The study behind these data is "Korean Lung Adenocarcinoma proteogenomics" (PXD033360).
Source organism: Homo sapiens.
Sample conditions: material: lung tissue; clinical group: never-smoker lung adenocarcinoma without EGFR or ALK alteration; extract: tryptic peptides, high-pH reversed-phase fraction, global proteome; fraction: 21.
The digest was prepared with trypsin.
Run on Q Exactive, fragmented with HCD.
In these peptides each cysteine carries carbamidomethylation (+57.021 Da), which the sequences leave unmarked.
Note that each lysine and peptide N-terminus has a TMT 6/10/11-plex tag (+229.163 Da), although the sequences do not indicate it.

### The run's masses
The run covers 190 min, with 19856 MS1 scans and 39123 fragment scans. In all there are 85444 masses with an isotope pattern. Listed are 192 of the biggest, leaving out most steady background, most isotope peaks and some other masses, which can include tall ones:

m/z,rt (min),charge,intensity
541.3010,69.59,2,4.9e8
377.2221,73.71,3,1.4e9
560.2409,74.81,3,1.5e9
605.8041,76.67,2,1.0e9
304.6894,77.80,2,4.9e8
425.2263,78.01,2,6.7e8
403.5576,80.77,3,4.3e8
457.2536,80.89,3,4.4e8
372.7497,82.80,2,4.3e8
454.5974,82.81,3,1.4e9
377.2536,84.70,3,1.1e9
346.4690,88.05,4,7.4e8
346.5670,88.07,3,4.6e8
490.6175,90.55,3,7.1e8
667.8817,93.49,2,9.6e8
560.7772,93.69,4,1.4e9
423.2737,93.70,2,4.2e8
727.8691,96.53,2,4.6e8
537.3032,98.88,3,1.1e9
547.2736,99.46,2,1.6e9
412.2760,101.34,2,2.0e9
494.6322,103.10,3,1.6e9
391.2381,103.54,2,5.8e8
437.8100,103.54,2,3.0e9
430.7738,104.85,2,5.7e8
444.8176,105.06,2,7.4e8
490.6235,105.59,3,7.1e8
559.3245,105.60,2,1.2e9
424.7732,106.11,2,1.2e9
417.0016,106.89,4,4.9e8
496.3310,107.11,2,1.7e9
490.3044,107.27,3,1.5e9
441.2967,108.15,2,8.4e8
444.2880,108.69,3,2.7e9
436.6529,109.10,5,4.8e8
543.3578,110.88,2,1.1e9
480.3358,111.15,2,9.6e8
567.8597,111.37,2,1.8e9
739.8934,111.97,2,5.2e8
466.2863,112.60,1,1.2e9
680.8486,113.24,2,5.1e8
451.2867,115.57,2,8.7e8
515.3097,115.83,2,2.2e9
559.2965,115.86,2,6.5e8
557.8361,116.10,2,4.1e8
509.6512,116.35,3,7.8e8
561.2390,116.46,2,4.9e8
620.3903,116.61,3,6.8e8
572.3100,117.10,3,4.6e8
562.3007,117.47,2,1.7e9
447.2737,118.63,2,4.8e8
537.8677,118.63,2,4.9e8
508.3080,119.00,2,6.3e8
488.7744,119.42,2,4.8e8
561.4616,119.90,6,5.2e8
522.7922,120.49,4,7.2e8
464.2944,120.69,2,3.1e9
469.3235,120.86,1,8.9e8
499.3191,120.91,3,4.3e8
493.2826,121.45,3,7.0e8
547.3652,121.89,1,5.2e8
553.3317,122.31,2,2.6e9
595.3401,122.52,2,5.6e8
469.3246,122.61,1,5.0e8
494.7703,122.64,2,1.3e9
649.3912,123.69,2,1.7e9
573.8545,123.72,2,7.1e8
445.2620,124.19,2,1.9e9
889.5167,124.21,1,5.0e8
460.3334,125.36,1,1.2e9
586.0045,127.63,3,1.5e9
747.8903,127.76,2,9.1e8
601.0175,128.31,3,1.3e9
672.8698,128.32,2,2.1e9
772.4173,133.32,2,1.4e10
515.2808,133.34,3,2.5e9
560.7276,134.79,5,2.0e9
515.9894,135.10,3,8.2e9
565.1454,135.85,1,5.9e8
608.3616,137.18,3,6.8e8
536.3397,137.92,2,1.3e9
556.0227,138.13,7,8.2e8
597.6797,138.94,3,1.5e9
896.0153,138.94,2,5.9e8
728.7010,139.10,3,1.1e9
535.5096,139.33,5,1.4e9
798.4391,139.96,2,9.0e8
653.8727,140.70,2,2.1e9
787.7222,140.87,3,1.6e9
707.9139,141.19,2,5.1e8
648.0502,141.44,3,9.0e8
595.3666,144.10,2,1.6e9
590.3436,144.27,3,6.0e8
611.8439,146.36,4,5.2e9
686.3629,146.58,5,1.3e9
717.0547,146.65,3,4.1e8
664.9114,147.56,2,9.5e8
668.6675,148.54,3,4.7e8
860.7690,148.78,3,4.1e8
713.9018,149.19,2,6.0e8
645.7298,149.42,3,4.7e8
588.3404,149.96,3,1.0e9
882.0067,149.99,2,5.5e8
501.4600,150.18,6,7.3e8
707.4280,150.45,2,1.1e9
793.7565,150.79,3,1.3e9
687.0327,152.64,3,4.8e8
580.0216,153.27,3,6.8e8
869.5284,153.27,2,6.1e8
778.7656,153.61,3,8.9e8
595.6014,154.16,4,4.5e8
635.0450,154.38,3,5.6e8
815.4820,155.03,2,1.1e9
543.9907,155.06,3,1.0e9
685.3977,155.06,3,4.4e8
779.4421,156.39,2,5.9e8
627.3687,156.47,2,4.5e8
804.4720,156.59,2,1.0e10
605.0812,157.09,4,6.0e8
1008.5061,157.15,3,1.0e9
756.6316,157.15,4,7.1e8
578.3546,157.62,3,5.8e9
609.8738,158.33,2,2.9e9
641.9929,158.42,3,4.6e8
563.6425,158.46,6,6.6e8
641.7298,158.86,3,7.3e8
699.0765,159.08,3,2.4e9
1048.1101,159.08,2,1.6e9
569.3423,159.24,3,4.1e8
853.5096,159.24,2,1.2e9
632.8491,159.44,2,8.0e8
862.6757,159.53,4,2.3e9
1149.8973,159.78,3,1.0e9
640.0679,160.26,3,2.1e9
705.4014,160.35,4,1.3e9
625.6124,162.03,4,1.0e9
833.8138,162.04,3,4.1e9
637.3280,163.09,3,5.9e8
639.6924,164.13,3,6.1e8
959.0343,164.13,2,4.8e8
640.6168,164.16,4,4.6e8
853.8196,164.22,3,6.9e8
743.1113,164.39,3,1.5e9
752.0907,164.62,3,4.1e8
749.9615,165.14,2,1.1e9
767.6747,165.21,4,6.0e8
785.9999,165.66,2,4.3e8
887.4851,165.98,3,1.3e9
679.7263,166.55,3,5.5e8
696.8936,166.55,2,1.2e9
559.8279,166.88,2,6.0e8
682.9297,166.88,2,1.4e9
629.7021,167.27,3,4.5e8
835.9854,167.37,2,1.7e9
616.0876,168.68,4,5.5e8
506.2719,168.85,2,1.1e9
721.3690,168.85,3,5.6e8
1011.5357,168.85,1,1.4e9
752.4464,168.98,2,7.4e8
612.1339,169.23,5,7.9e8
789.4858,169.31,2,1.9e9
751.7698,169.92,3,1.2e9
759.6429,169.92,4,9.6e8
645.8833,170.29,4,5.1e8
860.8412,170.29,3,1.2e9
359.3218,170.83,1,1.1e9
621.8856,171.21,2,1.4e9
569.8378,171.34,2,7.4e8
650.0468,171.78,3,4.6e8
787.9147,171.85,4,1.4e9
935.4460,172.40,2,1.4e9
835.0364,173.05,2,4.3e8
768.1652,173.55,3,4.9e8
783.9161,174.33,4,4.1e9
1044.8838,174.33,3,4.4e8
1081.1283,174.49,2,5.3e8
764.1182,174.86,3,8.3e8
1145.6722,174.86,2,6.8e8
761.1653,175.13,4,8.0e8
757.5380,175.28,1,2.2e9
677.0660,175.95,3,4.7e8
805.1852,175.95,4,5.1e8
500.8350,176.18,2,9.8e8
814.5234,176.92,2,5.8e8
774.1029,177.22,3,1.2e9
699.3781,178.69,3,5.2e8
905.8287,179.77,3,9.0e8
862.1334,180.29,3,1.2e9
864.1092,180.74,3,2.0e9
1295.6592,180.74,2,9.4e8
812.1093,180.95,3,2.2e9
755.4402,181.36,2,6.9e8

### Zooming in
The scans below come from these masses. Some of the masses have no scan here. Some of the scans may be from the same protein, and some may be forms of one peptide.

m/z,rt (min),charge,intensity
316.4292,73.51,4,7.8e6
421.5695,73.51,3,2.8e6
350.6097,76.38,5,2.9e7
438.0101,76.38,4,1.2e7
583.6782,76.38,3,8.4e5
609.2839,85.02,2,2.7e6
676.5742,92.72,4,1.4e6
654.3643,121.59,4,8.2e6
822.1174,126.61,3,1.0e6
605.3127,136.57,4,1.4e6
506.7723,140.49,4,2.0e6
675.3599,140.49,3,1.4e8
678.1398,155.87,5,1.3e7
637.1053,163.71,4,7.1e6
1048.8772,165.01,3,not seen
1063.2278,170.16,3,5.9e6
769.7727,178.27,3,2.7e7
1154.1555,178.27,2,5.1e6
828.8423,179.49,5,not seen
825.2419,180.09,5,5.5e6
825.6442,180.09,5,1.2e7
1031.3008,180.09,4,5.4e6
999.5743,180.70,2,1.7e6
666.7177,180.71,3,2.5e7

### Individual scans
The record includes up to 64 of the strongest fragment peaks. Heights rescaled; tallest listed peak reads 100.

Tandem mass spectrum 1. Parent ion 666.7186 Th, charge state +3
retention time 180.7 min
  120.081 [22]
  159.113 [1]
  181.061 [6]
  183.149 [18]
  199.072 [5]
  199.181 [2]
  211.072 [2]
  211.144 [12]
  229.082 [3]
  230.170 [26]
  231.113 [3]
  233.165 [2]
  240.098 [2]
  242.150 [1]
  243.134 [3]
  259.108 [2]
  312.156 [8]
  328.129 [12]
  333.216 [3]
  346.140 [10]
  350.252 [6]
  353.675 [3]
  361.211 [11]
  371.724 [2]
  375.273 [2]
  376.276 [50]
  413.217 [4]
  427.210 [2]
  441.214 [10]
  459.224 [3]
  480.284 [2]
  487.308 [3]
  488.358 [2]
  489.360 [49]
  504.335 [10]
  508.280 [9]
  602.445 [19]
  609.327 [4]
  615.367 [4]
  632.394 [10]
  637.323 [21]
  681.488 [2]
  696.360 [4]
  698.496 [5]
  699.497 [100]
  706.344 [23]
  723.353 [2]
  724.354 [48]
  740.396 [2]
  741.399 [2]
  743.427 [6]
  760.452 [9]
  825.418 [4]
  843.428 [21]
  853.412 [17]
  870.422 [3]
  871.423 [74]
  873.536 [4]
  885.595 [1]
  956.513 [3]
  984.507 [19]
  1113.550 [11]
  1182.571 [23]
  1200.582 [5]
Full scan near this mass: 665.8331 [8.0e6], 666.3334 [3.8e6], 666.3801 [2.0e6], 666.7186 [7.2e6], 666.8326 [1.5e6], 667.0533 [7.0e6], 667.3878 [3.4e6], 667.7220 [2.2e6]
Top candidate: MFESFIESVPLLK
Reliability: 99%
Lower-ranked matches: none in contention
Source protein: cAMP-dependent protein kinase type II-alpha regulatory subunit (PRKAR2A, P13861)
Fragment assignments: 120.081 is imm(F), 183.149 is PL-28 internal, 211.144 is PL internal, 230.170 is intact tag, 243.134 is IE internal, 333.216 is a1, 350.252 is y4^2+, 361.211 is b1, 376.276 is y1, 480.284 is a2, 489.360 is y2, 508.280 is b2, 602.445 is y3, 609.327 is a3, 637.323 is b3, 681.488 is y4-18, 696.360 is a4, 699.497 is y4, 706.344 is b4-18, 724.354 is b4, 843.428 is a5, 853.412 is b5-18, 871.423 is b5, 885.595 is y6, 956.513 is a6, 984.507 is b6, 1113.550 is b7, 1182.571 is b8-18, 1200.582 is b8

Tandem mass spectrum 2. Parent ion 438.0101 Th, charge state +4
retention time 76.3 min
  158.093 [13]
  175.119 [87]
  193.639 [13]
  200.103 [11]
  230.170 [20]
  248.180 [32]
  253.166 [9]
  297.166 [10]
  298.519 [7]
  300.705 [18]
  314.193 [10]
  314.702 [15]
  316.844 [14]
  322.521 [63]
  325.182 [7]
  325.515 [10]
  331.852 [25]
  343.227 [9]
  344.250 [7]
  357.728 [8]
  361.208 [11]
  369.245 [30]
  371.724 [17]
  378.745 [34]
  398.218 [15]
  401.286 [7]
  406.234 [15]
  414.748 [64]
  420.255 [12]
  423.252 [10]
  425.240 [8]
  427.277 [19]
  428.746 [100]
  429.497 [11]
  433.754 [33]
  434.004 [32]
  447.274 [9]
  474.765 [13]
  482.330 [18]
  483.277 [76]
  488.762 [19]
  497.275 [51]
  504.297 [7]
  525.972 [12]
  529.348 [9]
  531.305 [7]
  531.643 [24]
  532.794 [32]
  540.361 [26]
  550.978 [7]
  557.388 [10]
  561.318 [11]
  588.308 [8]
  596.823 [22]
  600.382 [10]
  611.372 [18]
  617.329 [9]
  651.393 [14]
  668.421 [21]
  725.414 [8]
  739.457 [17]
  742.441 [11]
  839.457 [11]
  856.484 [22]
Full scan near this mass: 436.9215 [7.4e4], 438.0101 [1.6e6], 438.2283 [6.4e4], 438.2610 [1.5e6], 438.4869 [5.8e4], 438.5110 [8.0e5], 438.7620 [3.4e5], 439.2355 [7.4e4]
Top candidate: RLENNHAQLLRR
Reliability: 99%
Lower-ranked matches: none in contention
Source protein: Caveolae-associated protein 2 (CAVIN2, O95810)
Fragment assignments: 158.093 is y1-17, 175.119 is y1, 193.639 is b1^2+, 200.103 is AQ internal, 230.170 is intact tag, 298.519 is y7^3+, 314.193 is y2-17, 314.702 is b3^2+, 331.852 is b6^3+, 343.227 is y5^2+, 371.724 is b4^2+, 378.745 is y6^2+, 398.218 is b8^3+, 427.277 is y3-17, 428.746 is b5^2+, 433.754 is precursor-17^4+, 434.004 is precursor-17^4+ M+1, 447.274 is y7^2+, 482.330 is b2-17, 488.762 is b6-17^2+, 497.275 is b6^2+, 504.297 is y8^2+, 532.794 is b7^2+, 540.361 is y4-17, 557.388 is y4, 561.318 is y9^2+, 588.308 is b8-17^2+, 596.823 is b8^2+, 611.372 is b3-17, 617.329 is y10-17^2+, 668.421 is y5-17, 725.414 is b4-17, 739.457 is y6-17, 742.441 is b4, 839.457 is b5-17, 856.484 is b5

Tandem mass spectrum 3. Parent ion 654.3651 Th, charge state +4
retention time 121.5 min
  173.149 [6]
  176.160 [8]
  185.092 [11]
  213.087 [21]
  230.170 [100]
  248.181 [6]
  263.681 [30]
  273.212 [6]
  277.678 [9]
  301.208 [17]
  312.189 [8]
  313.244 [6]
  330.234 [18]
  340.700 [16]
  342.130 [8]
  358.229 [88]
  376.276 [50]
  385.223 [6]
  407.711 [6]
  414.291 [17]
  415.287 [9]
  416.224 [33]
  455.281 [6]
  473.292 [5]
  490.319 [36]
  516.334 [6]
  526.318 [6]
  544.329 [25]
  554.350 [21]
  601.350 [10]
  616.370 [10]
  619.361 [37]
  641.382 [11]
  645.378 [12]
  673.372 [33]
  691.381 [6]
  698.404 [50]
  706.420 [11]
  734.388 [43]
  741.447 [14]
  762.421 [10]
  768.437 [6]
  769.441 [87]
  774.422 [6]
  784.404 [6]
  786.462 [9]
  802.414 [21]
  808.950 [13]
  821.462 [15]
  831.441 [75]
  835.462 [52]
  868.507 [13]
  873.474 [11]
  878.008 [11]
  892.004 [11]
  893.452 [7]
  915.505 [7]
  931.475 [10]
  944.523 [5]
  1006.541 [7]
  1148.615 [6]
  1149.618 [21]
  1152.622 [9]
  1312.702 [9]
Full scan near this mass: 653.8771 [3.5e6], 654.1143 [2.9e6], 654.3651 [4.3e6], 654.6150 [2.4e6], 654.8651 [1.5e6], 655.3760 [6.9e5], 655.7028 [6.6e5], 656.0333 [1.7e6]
Top candidate: QPVSGAVEGKEELPDENK isolated at M+1
Reliability: 99%
Lower-ranked matches: none in contention
Source protein: Caveolae-associated protein 2 (CAVIN2, O95810)
Fragment assignments: 185.092 is PD-28 internal, 213.087 is PD internal, 230.170 is intact tag, 330.234 is a1, 342.130 is PDE internal, 358.229 is b1, 376.276 is y1, 407.711 is y5-17^2+, 415.287 is GK internal, 416.224 is y5^2+, 455.281 is b2, 473.292 is y2-17, 490.319 is y2, 526.318 is EGK-18 internal, 544.329 is EGK internal, 554.350 is b3, 601.350 is y3-18, 619.361 is y3, 641.382 is b4, 673.372 is EGKE internal, 698.404 is b5, 706.420 is b10^2+, 734.388 is y4, 741.447 is a6, 762.421 is b11-17^2+, 769.441 is b6, 808.950 is y10^2+, 831.441 is y5, 835.462 is b12^2+, 868.507 is b7, 873.474 is y11^2+, 892.004 is b13^2+, 944.523 is y6

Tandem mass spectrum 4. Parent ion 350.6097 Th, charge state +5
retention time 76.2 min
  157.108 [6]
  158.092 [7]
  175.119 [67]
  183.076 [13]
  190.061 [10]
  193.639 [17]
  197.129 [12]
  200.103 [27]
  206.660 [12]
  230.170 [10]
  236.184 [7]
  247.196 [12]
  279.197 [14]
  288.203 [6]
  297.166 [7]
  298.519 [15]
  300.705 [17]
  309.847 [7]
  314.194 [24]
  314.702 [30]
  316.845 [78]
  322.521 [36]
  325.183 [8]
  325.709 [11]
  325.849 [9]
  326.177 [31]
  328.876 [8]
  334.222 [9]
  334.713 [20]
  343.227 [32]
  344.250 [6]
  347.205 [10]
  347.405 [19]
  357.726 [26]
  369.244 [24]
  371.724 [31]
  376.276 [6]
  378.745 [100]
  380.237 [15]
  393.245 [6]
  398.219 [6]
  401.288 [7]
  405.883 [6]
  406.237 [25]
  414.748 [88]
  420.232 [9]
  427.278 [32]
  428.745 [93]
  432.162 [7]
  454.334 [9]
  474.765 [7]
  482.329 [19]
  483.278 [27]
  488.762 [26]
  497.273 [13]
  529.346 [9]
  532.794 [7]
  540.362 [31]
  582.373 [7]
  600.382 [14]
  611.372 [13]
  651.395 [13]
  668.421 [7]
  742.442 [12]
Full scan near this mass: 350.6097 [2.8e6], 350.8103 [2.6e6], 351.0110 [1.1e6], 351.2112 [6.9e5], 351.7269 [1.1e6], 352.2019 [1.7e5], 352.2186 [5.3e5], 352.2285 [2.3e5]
Same neutral mass as scan 2, at another charge and at about the same time. The peaks in common include scan 2's b5^2+, b6^2+, b7^2+, b8^3+, y1, y5^2+, y6^2+ and y7^3+.
Top candidate: RLENNHAQLLRR
Reliability: 99%
Lower-ranked matches: none in contention
Source protein: Caveolae-associated protein 2 (CAVIN2, O95810)
Fragment assignments: 157.108 is y1-18, 158.092 is y1-17, 175.119 is y1, 193.639 is b1^2+, 200.103 is AQ internal, 230.170 is intact tag, 279.197 is y4^2+, 298.519 is y7^3+, 314.194 is y2-17, 314.702 is b3^2+, 334.713 is y5-17^2+, 343.227 is y5^2+, 347.205 is precursor-17^5+, 347.405 is precursor-17^5+ M+1, 371.724 is b4^2+, 378.745 is y6^2+, 398.219 is b8^3+, 420.232 is b5-17^2+, 427.278 is y3-17, 428.745 is b5^2+, 482.329 is b2-17, 488.762 is b6-17^2+, 497.273 is b6^2+, 532.794 is b7^2+, 540.362 is y4-17, 611.372 is b3-17, 668.421 is y5-17, 742.442 is b4

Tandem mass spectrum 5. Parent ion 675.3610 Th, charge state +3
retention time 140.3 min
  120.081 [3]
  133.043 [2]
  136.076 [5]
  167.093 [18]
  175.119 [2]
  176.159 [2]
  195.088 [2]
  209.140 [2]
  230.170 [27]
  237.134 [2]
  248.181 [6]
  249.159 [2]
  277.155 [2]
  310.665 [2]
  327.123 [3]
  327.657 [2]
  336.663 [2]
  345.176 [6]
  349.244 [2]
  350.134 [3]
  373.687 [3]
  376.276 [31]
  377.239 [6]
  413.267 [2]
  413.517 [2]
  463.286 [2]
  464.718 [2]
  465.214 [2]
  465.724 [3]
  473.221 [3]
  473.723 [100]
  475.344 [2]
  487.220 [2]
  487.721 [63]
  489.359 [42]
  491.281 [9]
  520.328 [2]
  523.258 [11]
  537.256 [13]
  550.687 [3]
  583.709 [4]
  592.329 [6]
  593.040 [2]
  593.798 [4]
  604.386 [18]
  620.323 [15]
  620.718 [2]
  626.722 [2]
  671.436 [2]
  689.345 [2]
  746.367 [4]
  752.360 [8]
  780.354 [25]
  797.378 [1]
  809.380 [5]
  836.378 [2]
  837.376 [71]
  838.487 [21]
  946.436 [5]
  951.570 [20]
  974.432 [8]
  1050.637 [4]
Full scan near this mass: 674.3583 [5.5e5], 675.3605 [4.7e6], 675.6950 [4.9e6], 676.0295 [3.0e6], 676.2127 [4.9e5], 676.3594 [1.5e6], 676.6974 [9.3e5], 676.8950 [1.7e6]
Top candidate: FNECGHVLYADIK
Reliability: 99%
Lower-ranked matches: none in contention
Source protein: Heterogeneous nuclear ribonucleoprotein M (HNRNPM, P52272)
Fragment assignments: 120.081 is imm(F), 133.043 is imm(C(cam)), 136.076 is imm(Y), 167.093 is GH-28 internal, 195.088 is GH internal, 209.140 is HV-28 internal, 230.170 is intact tag, 237.134 is HV internal, 249.159 is LY-28 internal, 277.155 is LY internal, 349.244 is a1, 350.134 is YAD internal, 376.276 is y1, 377.239 is b1, 463.286 is a2, 487.721 is b6^2+, 489.359 is y2, 491.281 is b2, 537.256 is b7^2+, 592.329 is a3, 593.798 is b8^2+, 604.386 is y3, 620.323 is b3, 752.360 is a4, 780.354 is b4, 809.380 is a5, 837.376 is b5, 838.487 is y5, 946.436 is a6, 951.570 is y6, 974.432 is b6, 1050.637 is y7

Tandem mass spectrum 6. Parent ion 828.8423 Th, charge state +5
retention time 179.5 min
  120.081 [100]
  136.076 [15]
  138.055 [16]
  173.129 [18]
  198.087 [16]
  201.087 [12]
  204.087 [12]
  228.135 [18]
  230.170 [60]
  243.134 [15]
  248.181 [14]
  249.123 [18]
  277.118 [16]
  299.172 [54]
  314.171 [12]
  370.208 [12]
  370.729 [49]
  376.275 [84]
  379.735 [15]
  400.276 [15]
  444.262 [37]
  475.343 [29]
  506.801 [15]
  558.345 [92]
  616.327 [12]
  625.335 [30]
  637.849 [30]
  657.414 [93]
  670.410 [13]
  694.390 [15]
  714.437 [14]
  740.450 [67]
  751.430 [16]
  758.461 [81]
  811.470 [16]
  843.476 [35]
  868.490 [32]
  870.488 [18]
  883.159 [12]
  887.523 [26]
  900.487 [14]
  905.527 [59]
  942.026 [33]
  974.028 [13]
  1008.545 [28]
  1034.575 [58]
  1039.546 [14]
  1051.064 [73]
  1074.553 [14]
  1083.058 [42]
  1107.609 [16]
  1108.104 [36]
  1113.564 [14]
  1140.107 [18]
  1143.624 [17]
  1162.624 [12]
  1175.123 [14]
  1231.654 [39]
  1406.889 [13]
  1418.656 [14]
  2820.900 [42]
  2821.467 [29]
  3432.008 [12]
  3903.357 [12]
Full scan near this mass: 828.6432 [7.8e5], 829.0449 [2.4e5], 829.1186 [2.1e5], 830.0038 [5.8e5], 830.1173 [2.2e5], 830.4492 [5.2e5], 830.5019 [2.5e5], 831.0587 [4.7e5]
Top candidate: GIGTVTFEQSIEAVQAISMFNGQLLFDRPM(+15.99)HVK isolated at M+2
Reliability: 85%
Lower-ranked matches: GIGTVTFEQSIEAVQ(+0.98)AISMFNGQLLFDRPM(+15.99)HVK isolated at M+1 [10%]; GIGTVTFEQSIEAVQAISMFNGQLLFDRP(+15.99)MHVK isolated at M+2 [5%]
Source protein: Heterogeneous nuclear ribonucleoprotein M (HNRNPM, P52272)
Fragment assignments (first sequence): 120.081 is imm(F), 201.087 is EA internal, 228.135 is VQ internal, 230.170 is intact tag, 243.134 is IE internal, 249.123 is TF internal, 277.118 is FE internal, 299.172 is AVQ internal, 314.171 is IEA internal, 370.208 is AVQA internal, 376.275 is y1, 400.276 is b2, 475.343 is y2, 506.801 is y6^2+, 558.345 is b4, 637.849 is y8^2+, 657.414 is b5, 694.390 is y9^2+, 740.450 is b6-18, 758.461 is b6, 811.470 is y12-64^2+, 843.476 is y12^2+, 868.490 is y13-64^2+, 887.523 is b7-18, 900.487 is y13^2+, 905.527 is b7, 942.026 is y14-64^2+, 974.028 is y14^2+, 1034.575 is b8, 1039.546 is y15^2+, 1051.064 is y16-64^2+, 1074.553 is y16-17^2+, 1083.058 is y16^2+, 1162.624 is b9, 1175.123 is y18^2+, 1231.654 is b10-18

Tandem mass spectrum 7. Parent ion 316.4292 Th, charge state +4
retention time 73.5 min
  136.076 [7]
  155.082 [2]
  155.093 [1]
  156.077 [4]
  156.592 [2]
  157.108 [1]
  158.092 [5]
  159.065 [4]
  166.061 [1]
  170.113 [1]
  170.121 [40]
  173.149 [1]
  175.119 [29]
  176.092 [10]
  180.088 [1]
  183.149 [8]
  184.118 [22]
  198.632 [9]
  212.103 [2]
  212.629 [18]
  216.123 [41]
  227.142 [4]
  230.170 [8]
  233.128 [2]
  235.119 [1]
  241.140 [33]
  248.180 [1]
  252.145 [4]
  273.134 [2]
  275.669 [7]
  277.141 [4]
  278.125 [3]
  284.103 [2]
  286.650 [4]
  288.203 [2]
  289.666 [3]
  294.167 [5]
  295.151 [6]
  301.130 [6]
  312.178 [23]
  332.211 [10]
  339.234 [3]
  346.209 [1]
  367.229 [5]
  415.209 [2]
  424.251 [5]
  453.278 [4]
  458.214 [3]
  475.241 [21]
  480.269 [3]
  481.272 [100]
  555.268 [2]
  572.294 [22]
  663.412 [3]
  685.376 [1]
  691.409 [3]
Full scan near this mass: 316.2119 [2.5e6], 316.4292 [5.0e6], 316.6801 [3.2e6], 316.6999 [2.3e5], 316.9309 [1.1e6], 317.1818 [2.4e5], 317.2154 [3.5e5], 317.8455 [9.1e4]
Top candidate: HGGPLPYHR
Reliability: 99%
Lower-ranked matches: none in contention
Source protein: Amine oxidase [copper-containing] 3 (AOC3, Q16853) (or a close relative)
Fragment assignments: 136.076 is imm(Y), 155.082 is GP internal, 156.592 is y2^2+, 157.108 is y1-18, 158.092 is y1-17, 175.119 is y1, 184.118 is b1^2+, 212.103 is GGP internal, 212.629 is b2^2+, 230.170 is intact tag, 241.140 is b3^2+, 273.134 is YH-28 internal, 286.650 is y4^2+, 289.666 is b4^2+, 294.167 is y2-18, 295.151 is y2-17, 301.130 is YH internal, 312.178 is y2, 339.234 is a1, 346.209 is b5^2+, 367.229 is b1, 424.251 is b2, 453.278 is a3, 458.214 is y3-17, 475.241 is y3, 481.272 is b3, 555.268 is y4-17, 572.294 is y4, 663.412 is a5, 685.376 is y5, 691.409 is b5

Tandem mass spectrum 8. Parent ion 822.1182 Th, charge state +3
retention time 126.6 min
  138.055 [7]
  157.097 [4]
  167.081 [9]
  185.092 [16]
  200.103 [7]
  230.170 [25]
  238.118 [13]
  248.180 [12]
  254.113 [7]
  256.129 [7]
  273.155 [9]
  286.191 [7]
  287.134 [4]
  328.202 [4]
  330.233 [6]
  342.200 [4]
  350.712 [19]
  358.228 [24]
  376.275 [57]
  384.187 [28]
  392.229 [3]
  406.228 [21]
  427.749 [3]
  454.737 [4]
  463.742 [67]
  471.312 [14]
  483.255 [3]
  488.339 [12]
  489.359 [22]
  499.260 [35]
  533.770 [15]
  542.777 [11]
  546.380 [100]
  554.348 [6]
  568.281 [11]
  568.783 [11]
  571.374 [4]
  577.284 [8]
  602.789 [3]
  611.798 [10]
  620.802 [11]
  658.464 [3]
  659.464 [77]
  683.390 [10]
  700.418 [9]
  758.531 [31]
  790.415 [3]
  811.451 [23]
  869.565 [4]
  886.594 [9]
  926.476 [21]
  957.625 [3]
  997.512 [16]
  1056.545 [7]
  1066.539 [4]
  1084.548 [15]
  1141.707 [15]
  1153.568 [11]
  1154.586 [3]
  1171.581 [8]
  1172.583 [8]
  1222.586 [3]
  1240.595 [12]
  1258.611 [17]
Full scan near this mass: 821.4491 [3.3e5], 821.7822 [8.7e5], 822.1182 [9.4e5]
Top candidate: QLM(+15.99)EQDASSSPSAQVIGLK isolated at M+1
Reliability: 90%
Lower-ranked matches: none in contention
Source protein: Oxysterol-binding protein-related protein 3 (OSBPL3, Q9H4L5)
Fragment assignments: 230.170 is intact tag, 238.118 is PSA-18 internal, 256.129 is PSA internal, 287.134 is SAQ internal, 330.233 is y4^2+, 358.228 is b1, 376.275 is y1, 384.187 is PSAQ internal, 471.312 is b2, 483.255 is PSAQV internal, 489.359 is y2, 546.380 is y3, 554.348 is b3-64, 659.464 is y4, 683.390 is b4-64, 758.531 is y5, 811.451 is b5-64, 869.565 is y6-17, 886.594 is y6, 926.476 is b6-64, 957.625 is y7, 997.512 is b7-64, 1084.548 is b8-64, 1141.707 is y9, 1171.581 is b9-64, 1172.583 is b9-64 M+1, 1258.611 is b10-64

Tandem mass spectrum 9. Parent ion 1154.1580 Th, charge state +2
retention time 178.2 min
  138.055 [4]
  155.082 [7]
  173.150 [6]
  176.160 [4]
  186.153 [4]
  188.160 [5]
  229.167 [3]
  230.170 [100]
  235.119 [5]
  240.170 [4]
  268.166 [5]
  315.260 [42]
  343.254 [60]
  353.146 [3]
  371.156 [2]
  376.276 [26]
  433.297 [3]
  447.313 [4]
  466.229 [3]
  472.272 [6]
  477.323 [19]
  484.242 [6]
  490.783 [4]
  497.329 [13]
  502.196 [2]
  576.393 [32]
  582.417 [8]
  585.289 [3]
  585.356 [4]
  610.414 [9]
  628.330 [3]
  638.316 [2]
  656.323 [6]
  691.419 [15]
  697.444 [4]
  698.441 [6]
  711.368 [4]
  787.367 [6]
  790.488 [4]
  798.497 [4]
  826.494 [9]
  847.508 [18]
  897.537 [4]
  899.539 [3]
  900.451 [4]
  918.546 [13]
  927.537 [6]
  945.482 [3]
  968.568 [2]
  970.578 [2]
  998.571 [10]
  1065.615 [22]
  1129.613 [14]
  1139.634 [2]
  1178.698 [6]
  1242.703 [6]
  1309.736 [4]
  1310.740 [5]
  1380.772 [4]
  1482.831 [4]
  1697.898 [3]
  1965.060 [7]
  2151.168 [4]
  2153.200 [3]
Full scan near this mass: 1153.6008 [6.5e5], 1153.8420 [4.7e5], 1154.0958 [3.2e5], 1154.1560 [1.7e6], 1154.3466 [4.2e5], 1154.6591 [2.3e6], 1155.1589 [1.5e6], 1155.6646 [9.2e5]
Top candidate: LPGISETAMIFAGVDVTK
Reliability: 99%
Lower-ranked matches: none in contention
Source protein: Succinate dehydrogenase [ubiquinone] flavoprotein subunit, mitochondrial (SDHA, P31040)
Fragment assignments: 155.082 is PG internal, 230.170 is intact tag, 268.166 is PGI internal, 315.260 is a1, 343.254 is b1, 376.276 is y1, 477.323 is y2, 484.242 is PGISE internal, 497.329 is b3, 576.393 is y3, 582.417 is a4, 585.289 is PGISET internal, 610.414 is b4, 691.419 is y4, 697.444 is b5, 790.488 is y5, 798.497 is a6, 826.494 is b6, 847.508 is y6, 899.539 is a7, 918.546 is y7, 927.537 is b7, 970.578 is a8, 998.571 is b8, 1065.615 is y8, 1129.613 is b9, 1178.698 is y9, 1242.703 is b10, 1309.736 is y10, 1310.740 is y10 M+1, 1380.772 is y11, 1697.898 is y14, 1965.060 is y17

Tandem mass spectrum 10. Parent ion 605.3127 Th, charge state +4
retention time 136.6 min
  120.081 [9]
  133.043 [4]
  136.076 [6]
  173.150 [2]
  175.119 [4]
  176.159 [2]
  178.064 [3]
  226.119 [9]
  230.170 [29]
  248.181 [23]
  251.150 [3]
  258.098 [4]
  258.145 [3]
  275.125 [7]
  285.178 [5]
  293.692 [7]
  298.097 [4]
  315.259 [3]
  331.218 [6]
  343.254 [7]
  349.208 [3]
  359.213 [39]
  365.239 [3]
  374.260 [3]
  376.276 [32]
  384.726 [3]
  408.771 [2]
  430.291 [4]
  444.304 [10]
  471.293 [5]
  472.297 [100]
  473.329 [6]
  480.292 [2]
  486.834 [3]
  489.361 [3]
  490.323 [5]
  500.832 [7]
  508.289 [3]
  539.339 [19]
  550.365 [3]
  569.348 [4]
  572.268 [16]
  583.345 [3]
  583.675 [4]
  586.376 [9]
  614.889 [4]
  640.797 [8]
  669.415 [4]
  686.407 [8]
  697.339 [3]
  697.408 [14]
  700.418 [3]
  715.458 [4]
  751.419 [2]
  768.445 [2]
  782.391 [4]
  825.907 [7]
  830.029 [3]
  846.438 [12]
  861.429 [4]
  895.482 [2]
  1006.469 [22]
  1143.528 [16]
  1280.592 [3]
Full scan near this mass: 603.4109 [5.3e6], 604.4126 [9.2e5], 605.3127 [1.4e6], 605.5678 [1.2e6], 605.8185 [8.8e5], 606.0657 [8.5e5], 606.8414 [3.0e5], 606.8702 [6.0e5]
Top candidate: ELPQASGLLHHCCFYK
Reliability: 90%
Lower-ranked matches: none in contention
Source protein: Amine oxidase [copper-containing] 3 (AOC3, Q16853)
Fragment assignments: 120.081 is imm(F), 133.043 is imm(C(cam)), 136.076 is imm(Y), 226.119 is PQ internal, 230.170 is intact tag, 251.150 is LH internal, 258.145 is SGL internal, 275.125 is HH internal, 298.097 is HC internal, 331.218 is a1, 359.213 is b1, 376.276 is y1, 444.304 is a2, 472.297 is b2, 539.339 is y2, 569.348 is b3, 572.268 is y6^2+, 640.797 is y7^2+, 669.415 is a4, 686.407 is y3, 697.339 is y8^2+, 697.408 is b4, 751.419 is b5-17, 768.445 is b5, 782.391 is y10^2+, 825.907 is y11^2+, 846.438 is y4, 861.429 is y12^2+, 1006.469 is y5, 1143.528 is y6, 1280.592 is y7

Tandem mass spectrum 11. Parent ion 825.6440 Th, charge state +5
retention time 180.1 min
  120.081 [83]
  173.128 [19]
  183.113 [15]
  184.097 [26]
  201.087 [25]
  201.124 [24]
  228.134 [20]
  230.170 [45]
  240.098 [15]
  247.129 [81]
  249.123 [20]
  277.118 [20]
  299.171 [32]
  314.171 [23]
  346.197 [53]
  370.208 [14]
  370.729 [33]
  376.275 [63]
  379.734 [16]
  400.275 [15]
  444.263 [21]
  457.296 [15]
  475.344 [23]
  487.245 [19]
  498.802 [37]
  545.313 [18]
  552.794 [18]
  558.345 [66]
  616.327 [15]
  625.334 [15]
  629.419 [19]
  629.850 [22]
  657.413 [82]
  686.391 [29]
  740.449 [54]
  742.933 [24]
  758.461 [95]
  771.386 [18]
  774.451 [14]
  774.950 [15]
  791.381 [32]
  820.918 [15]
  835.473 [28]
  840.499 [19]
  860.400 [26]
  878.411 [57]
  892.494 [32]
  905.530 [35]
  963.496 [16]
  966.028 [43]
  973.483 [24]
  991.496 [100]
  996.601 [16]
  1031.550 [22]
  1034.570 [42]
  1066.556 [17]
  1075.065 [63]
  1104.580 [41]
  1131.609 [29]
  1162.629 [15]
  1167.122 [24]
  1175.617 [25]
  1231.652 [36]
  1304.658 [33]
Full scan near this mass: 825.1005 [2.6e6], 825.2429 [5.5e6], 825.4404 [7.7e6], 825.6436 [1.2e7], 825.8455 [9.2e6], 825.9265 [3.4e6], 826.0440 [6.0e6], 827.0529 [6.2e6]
Top candidate: GIGTVTFEQSIEAVQAISMFNGQLLFDRPMHVK isolated at M+2
Reliability: 98%
Lower-ranked matches: none in contention
Source protein: Heterogeneous nuclear ribonucleoprotein M (HNRNPM, P52272)
Fragment assignments: 120.081 is imm(F), 173.128 is TV-28 internal, 183.113 is TV-18 internal, 201.087 is EA internal, 201.124 is TV internal, 228.134 is VQ internal, 230.170 is intact tag, 249.123 is TF internal, 277.118 is FE internal, 299.171 is AVQ internal, 314.171 is IEA internal, 370.208 is AVQA internal, 376.275 is y1, 400.275 is b2, 457.296 is b3, 475.344 is y2, 498.802 is y6^2+, 558.345 is b4, 629.419 is a5, 629.850 is y8^2+, 657.413 is b5, 686.391 is y9^2+, 740.449 is b6-18, 742.933 is y10^2+, 758.461 is b6, 835.473 is y12^2+, 840.499 is y5, 892.494 is y13^2+, 905.530 is b7, 966.028 is y14^2+, 996.601 is y6, 1031.550 is y15^2+, 1034.570 is b8, 1066.556 is y16-17^2+, 1075.065 is y16^2+, 1131.609 is y17^2+, 1162.629 is b9, 1167.122 is y18^2+, 1231.652 is b10-18

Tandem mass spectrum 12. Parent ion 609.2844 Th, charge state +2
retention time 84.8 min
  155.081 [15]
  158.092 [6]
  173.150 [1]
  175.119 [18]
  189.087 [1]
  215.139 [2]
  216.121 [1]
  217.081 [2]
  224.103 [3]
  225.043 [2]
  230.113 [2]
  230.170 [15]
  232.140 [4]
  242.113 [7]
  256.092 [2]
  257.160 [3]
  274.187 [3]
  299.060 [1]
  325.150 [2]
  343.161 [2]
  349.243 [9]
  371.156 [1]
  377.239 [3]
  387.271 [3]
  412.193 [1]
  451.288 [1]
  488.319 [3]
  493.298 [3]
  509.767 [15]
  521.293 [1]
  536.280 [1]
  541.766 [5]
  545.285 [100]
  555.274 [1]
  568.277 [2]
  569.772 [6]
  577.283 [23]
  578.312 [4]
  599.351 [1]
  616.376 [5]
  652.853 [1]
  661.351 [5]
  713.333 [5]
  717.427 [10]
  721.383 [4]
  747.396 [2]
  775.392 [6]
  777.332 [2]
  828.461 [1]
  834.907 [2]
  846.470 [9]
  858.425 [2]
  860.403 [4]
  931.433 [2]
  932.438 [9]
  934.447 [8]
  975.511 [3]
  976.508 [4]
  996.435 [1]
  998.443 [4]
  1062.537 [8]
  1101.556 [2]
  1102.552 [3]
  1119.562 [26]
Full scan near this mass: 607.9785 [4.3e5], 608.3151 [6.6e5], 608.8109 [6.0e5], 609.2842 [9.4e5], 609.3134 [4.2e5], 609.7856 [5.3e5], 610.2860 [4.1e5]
Top candidate: FGSGM(+15.99)NM(+15.99)GR
Reliability: 90%
Lower-ranked matches: none in contention
Source protein: Heterogeneous nuclear ribonucleoprotein M (HNRNPM, P52272)
Fragment assignments: 158.092 is y1-17, 175.119 is y1, 230.170 is intact tag, 232.140 is y2, 349.243 is a1, 377.239 is b1, 493.298 is a3, 521.293 is b3, 577.283 is precursor-64^2+, 578.312 is b4, 661.351 is b5-64, 775.392 is b6-64, 777.332 is y8-64

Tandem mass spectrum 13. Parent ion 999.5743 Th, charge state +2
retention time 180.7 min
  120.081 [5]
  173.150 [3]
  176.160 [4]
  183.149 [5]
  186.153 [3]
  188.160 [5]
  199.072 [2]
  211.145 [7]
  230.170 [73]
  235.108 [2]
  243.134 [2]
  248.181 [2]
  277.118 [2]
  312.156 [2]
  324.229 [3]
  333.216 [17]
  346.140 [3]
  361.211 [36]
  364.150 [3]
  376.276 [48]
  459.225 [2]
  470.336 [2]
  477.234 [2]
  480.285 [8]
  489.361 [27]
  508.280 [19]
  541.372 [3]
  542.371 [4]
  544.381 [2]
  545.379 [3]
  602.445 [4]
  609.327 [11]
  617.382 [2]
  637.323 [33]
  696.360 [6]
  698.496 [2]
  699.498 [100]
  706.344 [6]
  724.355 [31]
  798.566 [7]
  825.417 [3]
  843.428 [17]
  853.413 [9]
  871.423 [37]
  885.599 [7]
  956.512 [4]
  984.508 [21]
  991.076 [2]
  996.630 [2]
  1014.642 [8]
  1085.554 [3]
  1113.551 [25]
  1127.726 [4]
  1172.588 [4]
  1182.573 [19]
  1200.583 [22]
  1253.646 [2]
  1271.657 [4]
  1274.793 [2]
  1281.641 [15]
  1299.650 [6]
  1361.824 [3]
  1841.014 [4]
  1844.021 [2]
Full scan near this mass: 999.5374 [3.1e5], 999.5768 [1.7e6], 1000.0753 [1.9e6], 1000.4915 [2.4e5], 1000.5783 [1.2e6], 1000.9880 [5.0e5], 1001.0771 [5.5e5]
Same neutral mass as scan 1, in a different charge state and at about the same time. The peaks in common include that scan's b6, b7, b8, y1, y2, y3, y4 and y6.
Top candidate: MFESFIESVPLLK
Reliability: 99%
Lower-ranked matches: none in contention
Source protein: cAMP-dependent protein kinase type II-alpha regulatory subunit (PRKAR2A, P13861)
Fragment assignments: 120.081 is imm(F), 183.149 is PL-28 internal, 211.145 is PL internal, 230.170 is intact tag, 235.108 is SF internal, 243.134 is IE internal, 277.118 is FE internal, 324.229 is PLL internal, 333.216 is a1, 346.140 is FES-18 internal, 361.211 is b1, 364.150 is FES internal, 376.276 is y1, 477.234 is ESFI internal, 480.285 is a2, 489.361 is y2, 508.280 is b2, 602.445 is y3, 609.327 is a3, 637.323 is b3, 696.360 is a4, 699.498 is y4, 706.344 is b4-18, 724.355 is b4, 798.566 is y5, 843.428 is a5, 853.413 is b5-18, 871.423 is b5, 885.599 is y6, 956.512 is a6, 984.508 is b6, 996.630 is y7-18, 1014.642 is y7, 1085.554 is a7, 1113.551 is b7, 1127.726 is y8, 1172.588 is a8, 1182.573 is b8-18, 1200.583 is b8, 1271.657 is a9, 1274.793 is y9, 1281.641 is b9-18, 1299.650 is b9, 1361.824 is y10

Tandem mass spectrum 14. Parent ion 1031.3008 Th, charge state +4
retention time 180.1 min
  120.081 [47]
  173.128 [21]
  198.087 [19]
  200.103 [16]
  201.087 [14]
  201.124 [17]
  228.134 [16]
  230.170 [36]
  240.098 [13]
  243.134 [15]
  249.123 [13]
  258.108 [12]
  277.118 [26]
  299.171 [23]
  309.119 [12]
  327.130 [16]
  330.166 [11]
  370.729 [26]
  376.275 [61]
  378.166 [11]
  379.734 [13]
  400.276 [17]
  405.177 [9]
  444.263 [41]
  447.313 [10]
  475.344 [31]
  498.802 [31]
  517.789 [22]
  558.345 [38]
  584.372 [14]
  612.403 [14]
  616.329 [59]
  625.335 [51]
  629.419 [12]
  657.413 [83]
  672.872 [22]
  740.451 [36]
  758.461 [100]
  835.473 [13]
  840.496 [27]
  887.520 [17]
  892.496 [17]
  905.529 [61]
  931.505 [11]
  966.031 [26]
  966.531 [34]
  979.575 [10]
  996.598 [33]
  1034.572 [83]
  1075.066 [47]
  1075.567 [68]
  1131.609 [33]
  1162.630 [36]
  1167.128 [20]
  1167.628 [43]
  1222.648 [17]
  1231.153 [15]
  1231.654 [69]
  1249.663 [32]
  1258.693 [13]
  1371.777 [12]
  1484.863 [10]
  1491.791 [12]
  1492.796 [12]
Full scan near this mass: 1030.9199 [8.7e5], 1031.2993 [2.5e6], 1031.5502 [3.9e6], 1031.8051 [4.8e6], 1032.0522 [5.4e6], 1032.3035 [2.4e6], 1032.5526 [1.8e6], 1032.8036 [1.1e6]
Top candidate: GIGTVTFEQSIEAVQAISMFNGQLLFDRPMHVK
Reliability: 99%
Lower-ranked matches: none in contention
Source protein: Heterogeneous nuclear ribonucleoprotein M (HNRNPM, P52272)
Fragment assignments: 120.081 is imm(F), 173.128 is TV-28 internal, 200.103 is QA internal, 201.087 is EA internal, 201.124 is TV internal, 228.134 is VQ internal, 230.170 is intact tag, 240.098 is EQ-18 internal, 243.134 is IE internal, 249.123 is TF internal, 258.108 is EQ internal, 277.118 is FE internal, 299.171 is AVQ internal, 330.166 is SIE internal, 376.275 is y1, 378.166 is TFE internal, 400.276 is b2, 405.177 is FEQ internal, 475.344 is y2, 498.802 is y6^2+, 558.345 is b4, 612.403 is y3, 629.419 is a5, 657.413 is b5, 740.451 is b6-18, 758.461 is b6, 835.473 is y12^2+, 840.496 is y5, 887.520 is b7-18, 892.496 is y13^2+, 905.529 is b7, 966.031 is y14^2+, 966.531 is y14^2+ M+1, 979.575 is y6-17, 996.598 is y6, 1034.572 is b8, 1075.066 is y16^2+, 1075.567 is y16^2+ M+1, 1131.609 is y17^2+, 1162.630 is b9, 1167.128 is y18^2+, 1167.628 is y18^2+ M+1, 1222.648 is y30^3+, 1231.153 is y19^2+, 1231.654 is b10-18, 1249.663 is b10, 1258.693 is y8, 1371.777 is y9, 1484.863 is y10, 1491.791 is b12, 1492.796 is b12 M+1

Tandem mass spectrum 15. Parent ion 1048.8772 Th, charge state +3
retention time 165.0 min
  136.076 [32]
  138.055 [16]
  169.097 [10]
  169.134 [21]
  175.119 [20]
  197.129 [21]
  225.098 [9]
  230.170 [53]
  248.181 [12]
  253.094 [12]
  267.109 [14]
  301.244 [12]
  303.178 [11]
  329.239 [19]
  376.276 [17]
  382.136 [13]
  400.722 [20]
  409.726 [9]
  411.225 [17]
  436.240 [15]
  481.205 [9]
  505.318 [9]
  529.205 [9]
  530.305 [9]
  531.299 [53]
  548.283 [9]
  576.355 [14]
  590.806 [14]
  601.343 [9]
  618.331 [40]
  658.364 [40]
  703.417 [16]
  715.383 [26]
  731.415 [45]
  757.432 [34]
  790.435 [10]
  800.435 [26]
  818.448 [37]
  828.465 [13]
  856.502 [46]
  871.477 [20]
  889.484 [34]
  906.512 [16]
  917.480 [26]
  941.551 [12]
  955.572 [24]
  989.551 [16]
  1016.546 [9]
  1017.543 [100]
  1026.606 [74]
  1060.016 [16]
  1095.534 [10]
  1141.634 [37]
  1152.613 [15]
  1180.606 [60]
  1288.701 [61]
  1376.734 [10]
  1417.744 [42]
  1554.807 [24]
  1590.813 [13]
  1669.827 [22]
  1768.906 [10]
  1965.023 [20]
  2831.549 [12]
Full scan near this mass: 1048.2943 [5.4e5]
Top candidate: VSDSISAQYPVVDHEFDAVVVGAGGAGLR
Reliability: 99%
Lower-ranked matches: none in contention
Source protein: Succinate dehydrogenase [ubiquinone] flavoprotein subunit, mitochondrial (SDHA, P31040)
Fragment assignments: 136.076 is imm(Y), 169.134 is PV-28 internal, 175.119 is y1, 197.129 is PV internal, 225.098 is DH-28 internal, 230.170 is intact tag, 253.094 is DH internal, 267.109 is HE internal, 301.244 is a1, 329.239 is b1, 382.136 is DHE internal, 411.225 is PVVD internal, 481.205 is VDHE internal, 529.205 is DHEF internal, 530.305 is y6, 531.299 is b3, 548.283 is PVVDH internal, 601.343 is y7, 618.331 is b4, 658.364 is y8, 703.417 is a5, 731.415 is b5, 757.432 is y9, 800.435 is b6-18, 818.448 is b6, 856.502 is y10, 871.477 is b7-18, 889.484 is b7, 955.572 is y11, 989.551 is a8, 1017.543 is b8, 1026.606 is y12, 1060.016 is b17^2+, 1095.534 is b18^2+, 1141.634 is y13, 1152.613 is a9, 1180.606 is b9, 1288.701 is y14, 1376.734 is b11, 1417.744 is y15, 1554.807 is y16, 1590.813 is b13, 1669.827 is y17, 1768.906 is y18, 1965.023 is y20

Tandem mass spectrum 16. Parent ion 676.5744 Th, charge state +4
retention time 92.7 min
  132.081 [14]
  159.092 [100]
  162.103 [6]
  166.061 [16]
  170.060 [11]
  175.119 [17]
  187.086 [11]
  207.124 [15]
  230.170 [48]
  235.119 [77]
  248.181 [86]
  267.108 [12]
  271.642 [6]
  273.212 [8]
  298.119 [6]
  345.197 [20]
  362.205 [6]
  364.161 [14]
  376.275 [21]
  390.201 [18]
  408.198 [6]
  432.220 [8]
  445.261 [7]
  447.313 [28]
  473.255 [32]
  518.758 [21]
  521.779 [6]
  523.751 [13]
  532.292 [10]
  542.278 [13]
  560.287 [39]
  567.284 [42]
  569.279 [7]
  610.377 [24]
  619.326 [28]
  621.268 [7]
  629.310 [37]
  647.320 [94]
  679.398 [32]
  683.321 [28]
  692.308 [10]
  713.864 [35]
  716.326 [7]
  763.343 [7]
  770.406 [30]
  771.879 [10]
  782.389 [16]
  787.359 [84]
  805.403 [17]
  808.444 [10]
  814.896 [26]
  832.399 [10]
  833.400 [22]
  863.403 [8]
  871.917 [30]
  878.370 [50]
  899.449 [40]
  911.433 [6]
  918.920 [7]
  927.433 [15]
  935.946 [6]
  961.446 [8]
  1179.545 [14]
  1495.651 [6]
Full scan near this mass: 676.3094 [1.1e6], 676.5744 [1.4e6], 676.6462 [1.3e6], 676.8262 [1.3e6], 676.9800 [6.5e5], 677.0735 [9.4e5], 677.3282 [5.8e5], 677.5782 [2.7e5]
Top candidate: unknown

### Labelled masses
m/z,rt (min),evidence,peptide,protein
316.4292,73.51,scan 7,HGGPLPYHR,AOC3 (or a close relative)
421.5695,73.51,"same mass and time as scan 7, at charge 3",HGGPLPYHR,AOC3 (or a close relative)
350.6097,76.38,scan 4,RLENNHAQLLRR,CAVIN2
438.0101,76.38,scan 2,RLENNHAQLLRR,CAVIN2
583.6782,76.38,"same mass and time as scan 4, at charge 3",RLENNHAQLLRR,CAVIN2
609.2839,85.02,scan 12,FGSGM(+15.99)NM(+15.99)GR,HNRNPM
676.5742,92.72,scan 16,unknown,-
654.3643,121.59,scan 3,QPVSGAVEGKEELPDENK isolated at M+1,CAVIN2
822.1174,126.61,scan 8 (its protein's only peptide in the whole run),QLM(+15.99)EQDASSSPSAQVIGLK isolated at M+1,OSBPL3 (rests on one peptide)
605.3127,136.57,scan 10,ELPQASGLLHHCCFYK,AOC3
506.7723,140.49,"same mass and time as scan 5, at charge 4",FNECGHVLYADIK,HNRNPM
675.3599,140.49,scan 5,FNECGHVLYADIK,HNRNPM
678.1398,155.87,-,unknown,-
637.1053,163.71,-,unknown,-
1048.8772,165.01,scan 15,VSDSISAQYPVVDHEFDAVVVGAGGAGLR,SDHA
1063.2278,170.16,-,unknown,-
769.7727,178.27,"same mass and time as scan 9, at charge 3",LPGISETAMIFAGVDVTK,SDHA
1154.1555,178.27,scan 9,LPGISETAMIFAGVDVTK,SDHA
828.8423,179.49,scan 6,GIGTVTFEQSIEAVQAISMFNGQLLFDRPM(+15.99)HVK isolated at M+2 (modification uncertain),HNRNPM
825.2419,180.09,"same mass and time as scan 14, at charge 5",GIGTVTFEQSIEAVQAISMFNGQLLFDRPMHVK,HNRNPM
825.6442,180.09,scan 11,GIGTVTFEQSIEAVQAISMFNGQLLFDRPMHVK isolated at M+2,HNRNPM
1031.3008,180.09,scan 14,GIGTVTFEQSIEAVQAISMFNGQLLFDRPMHVK,HNRNPM
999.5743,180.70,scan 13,MFESFIESVPLLK,PRKAR2A
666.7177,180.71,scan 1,MFESFIESVPLLK,PRKAR2A

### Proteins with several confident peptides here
- Scans 2, 3 and 4: 2 peptides of Caveolae-associated protein 2 (CAVIN2, O95810). These scans cover residues 141-152 and 174-191 of its 425 residues.
- Scans 5, 6, 11, 12 and 14: 3 peptides of Heterogeneous nuclear ribonucleoprotein M (HNRNPM, P52272). These scans cover residues 245-277, 363-371 and 673-685 of its 730 residues.
- Scans 7 and 10: 2 peptides of Amine oxidase [copper-containing] 3 (AOC3, Q16853). These scans cover residues 160-168 and 187-202 of its 763 residues. 1 of the peptides could also come from a close relative.
- Scans 9 and 15: 2 peptides of Succinate dehydrogenase [ubiquinone] flavoprotein subunit, mitochondrial (SDHA, P31040). These scans cover residues 47-75 and 380-397 of its 664 residues.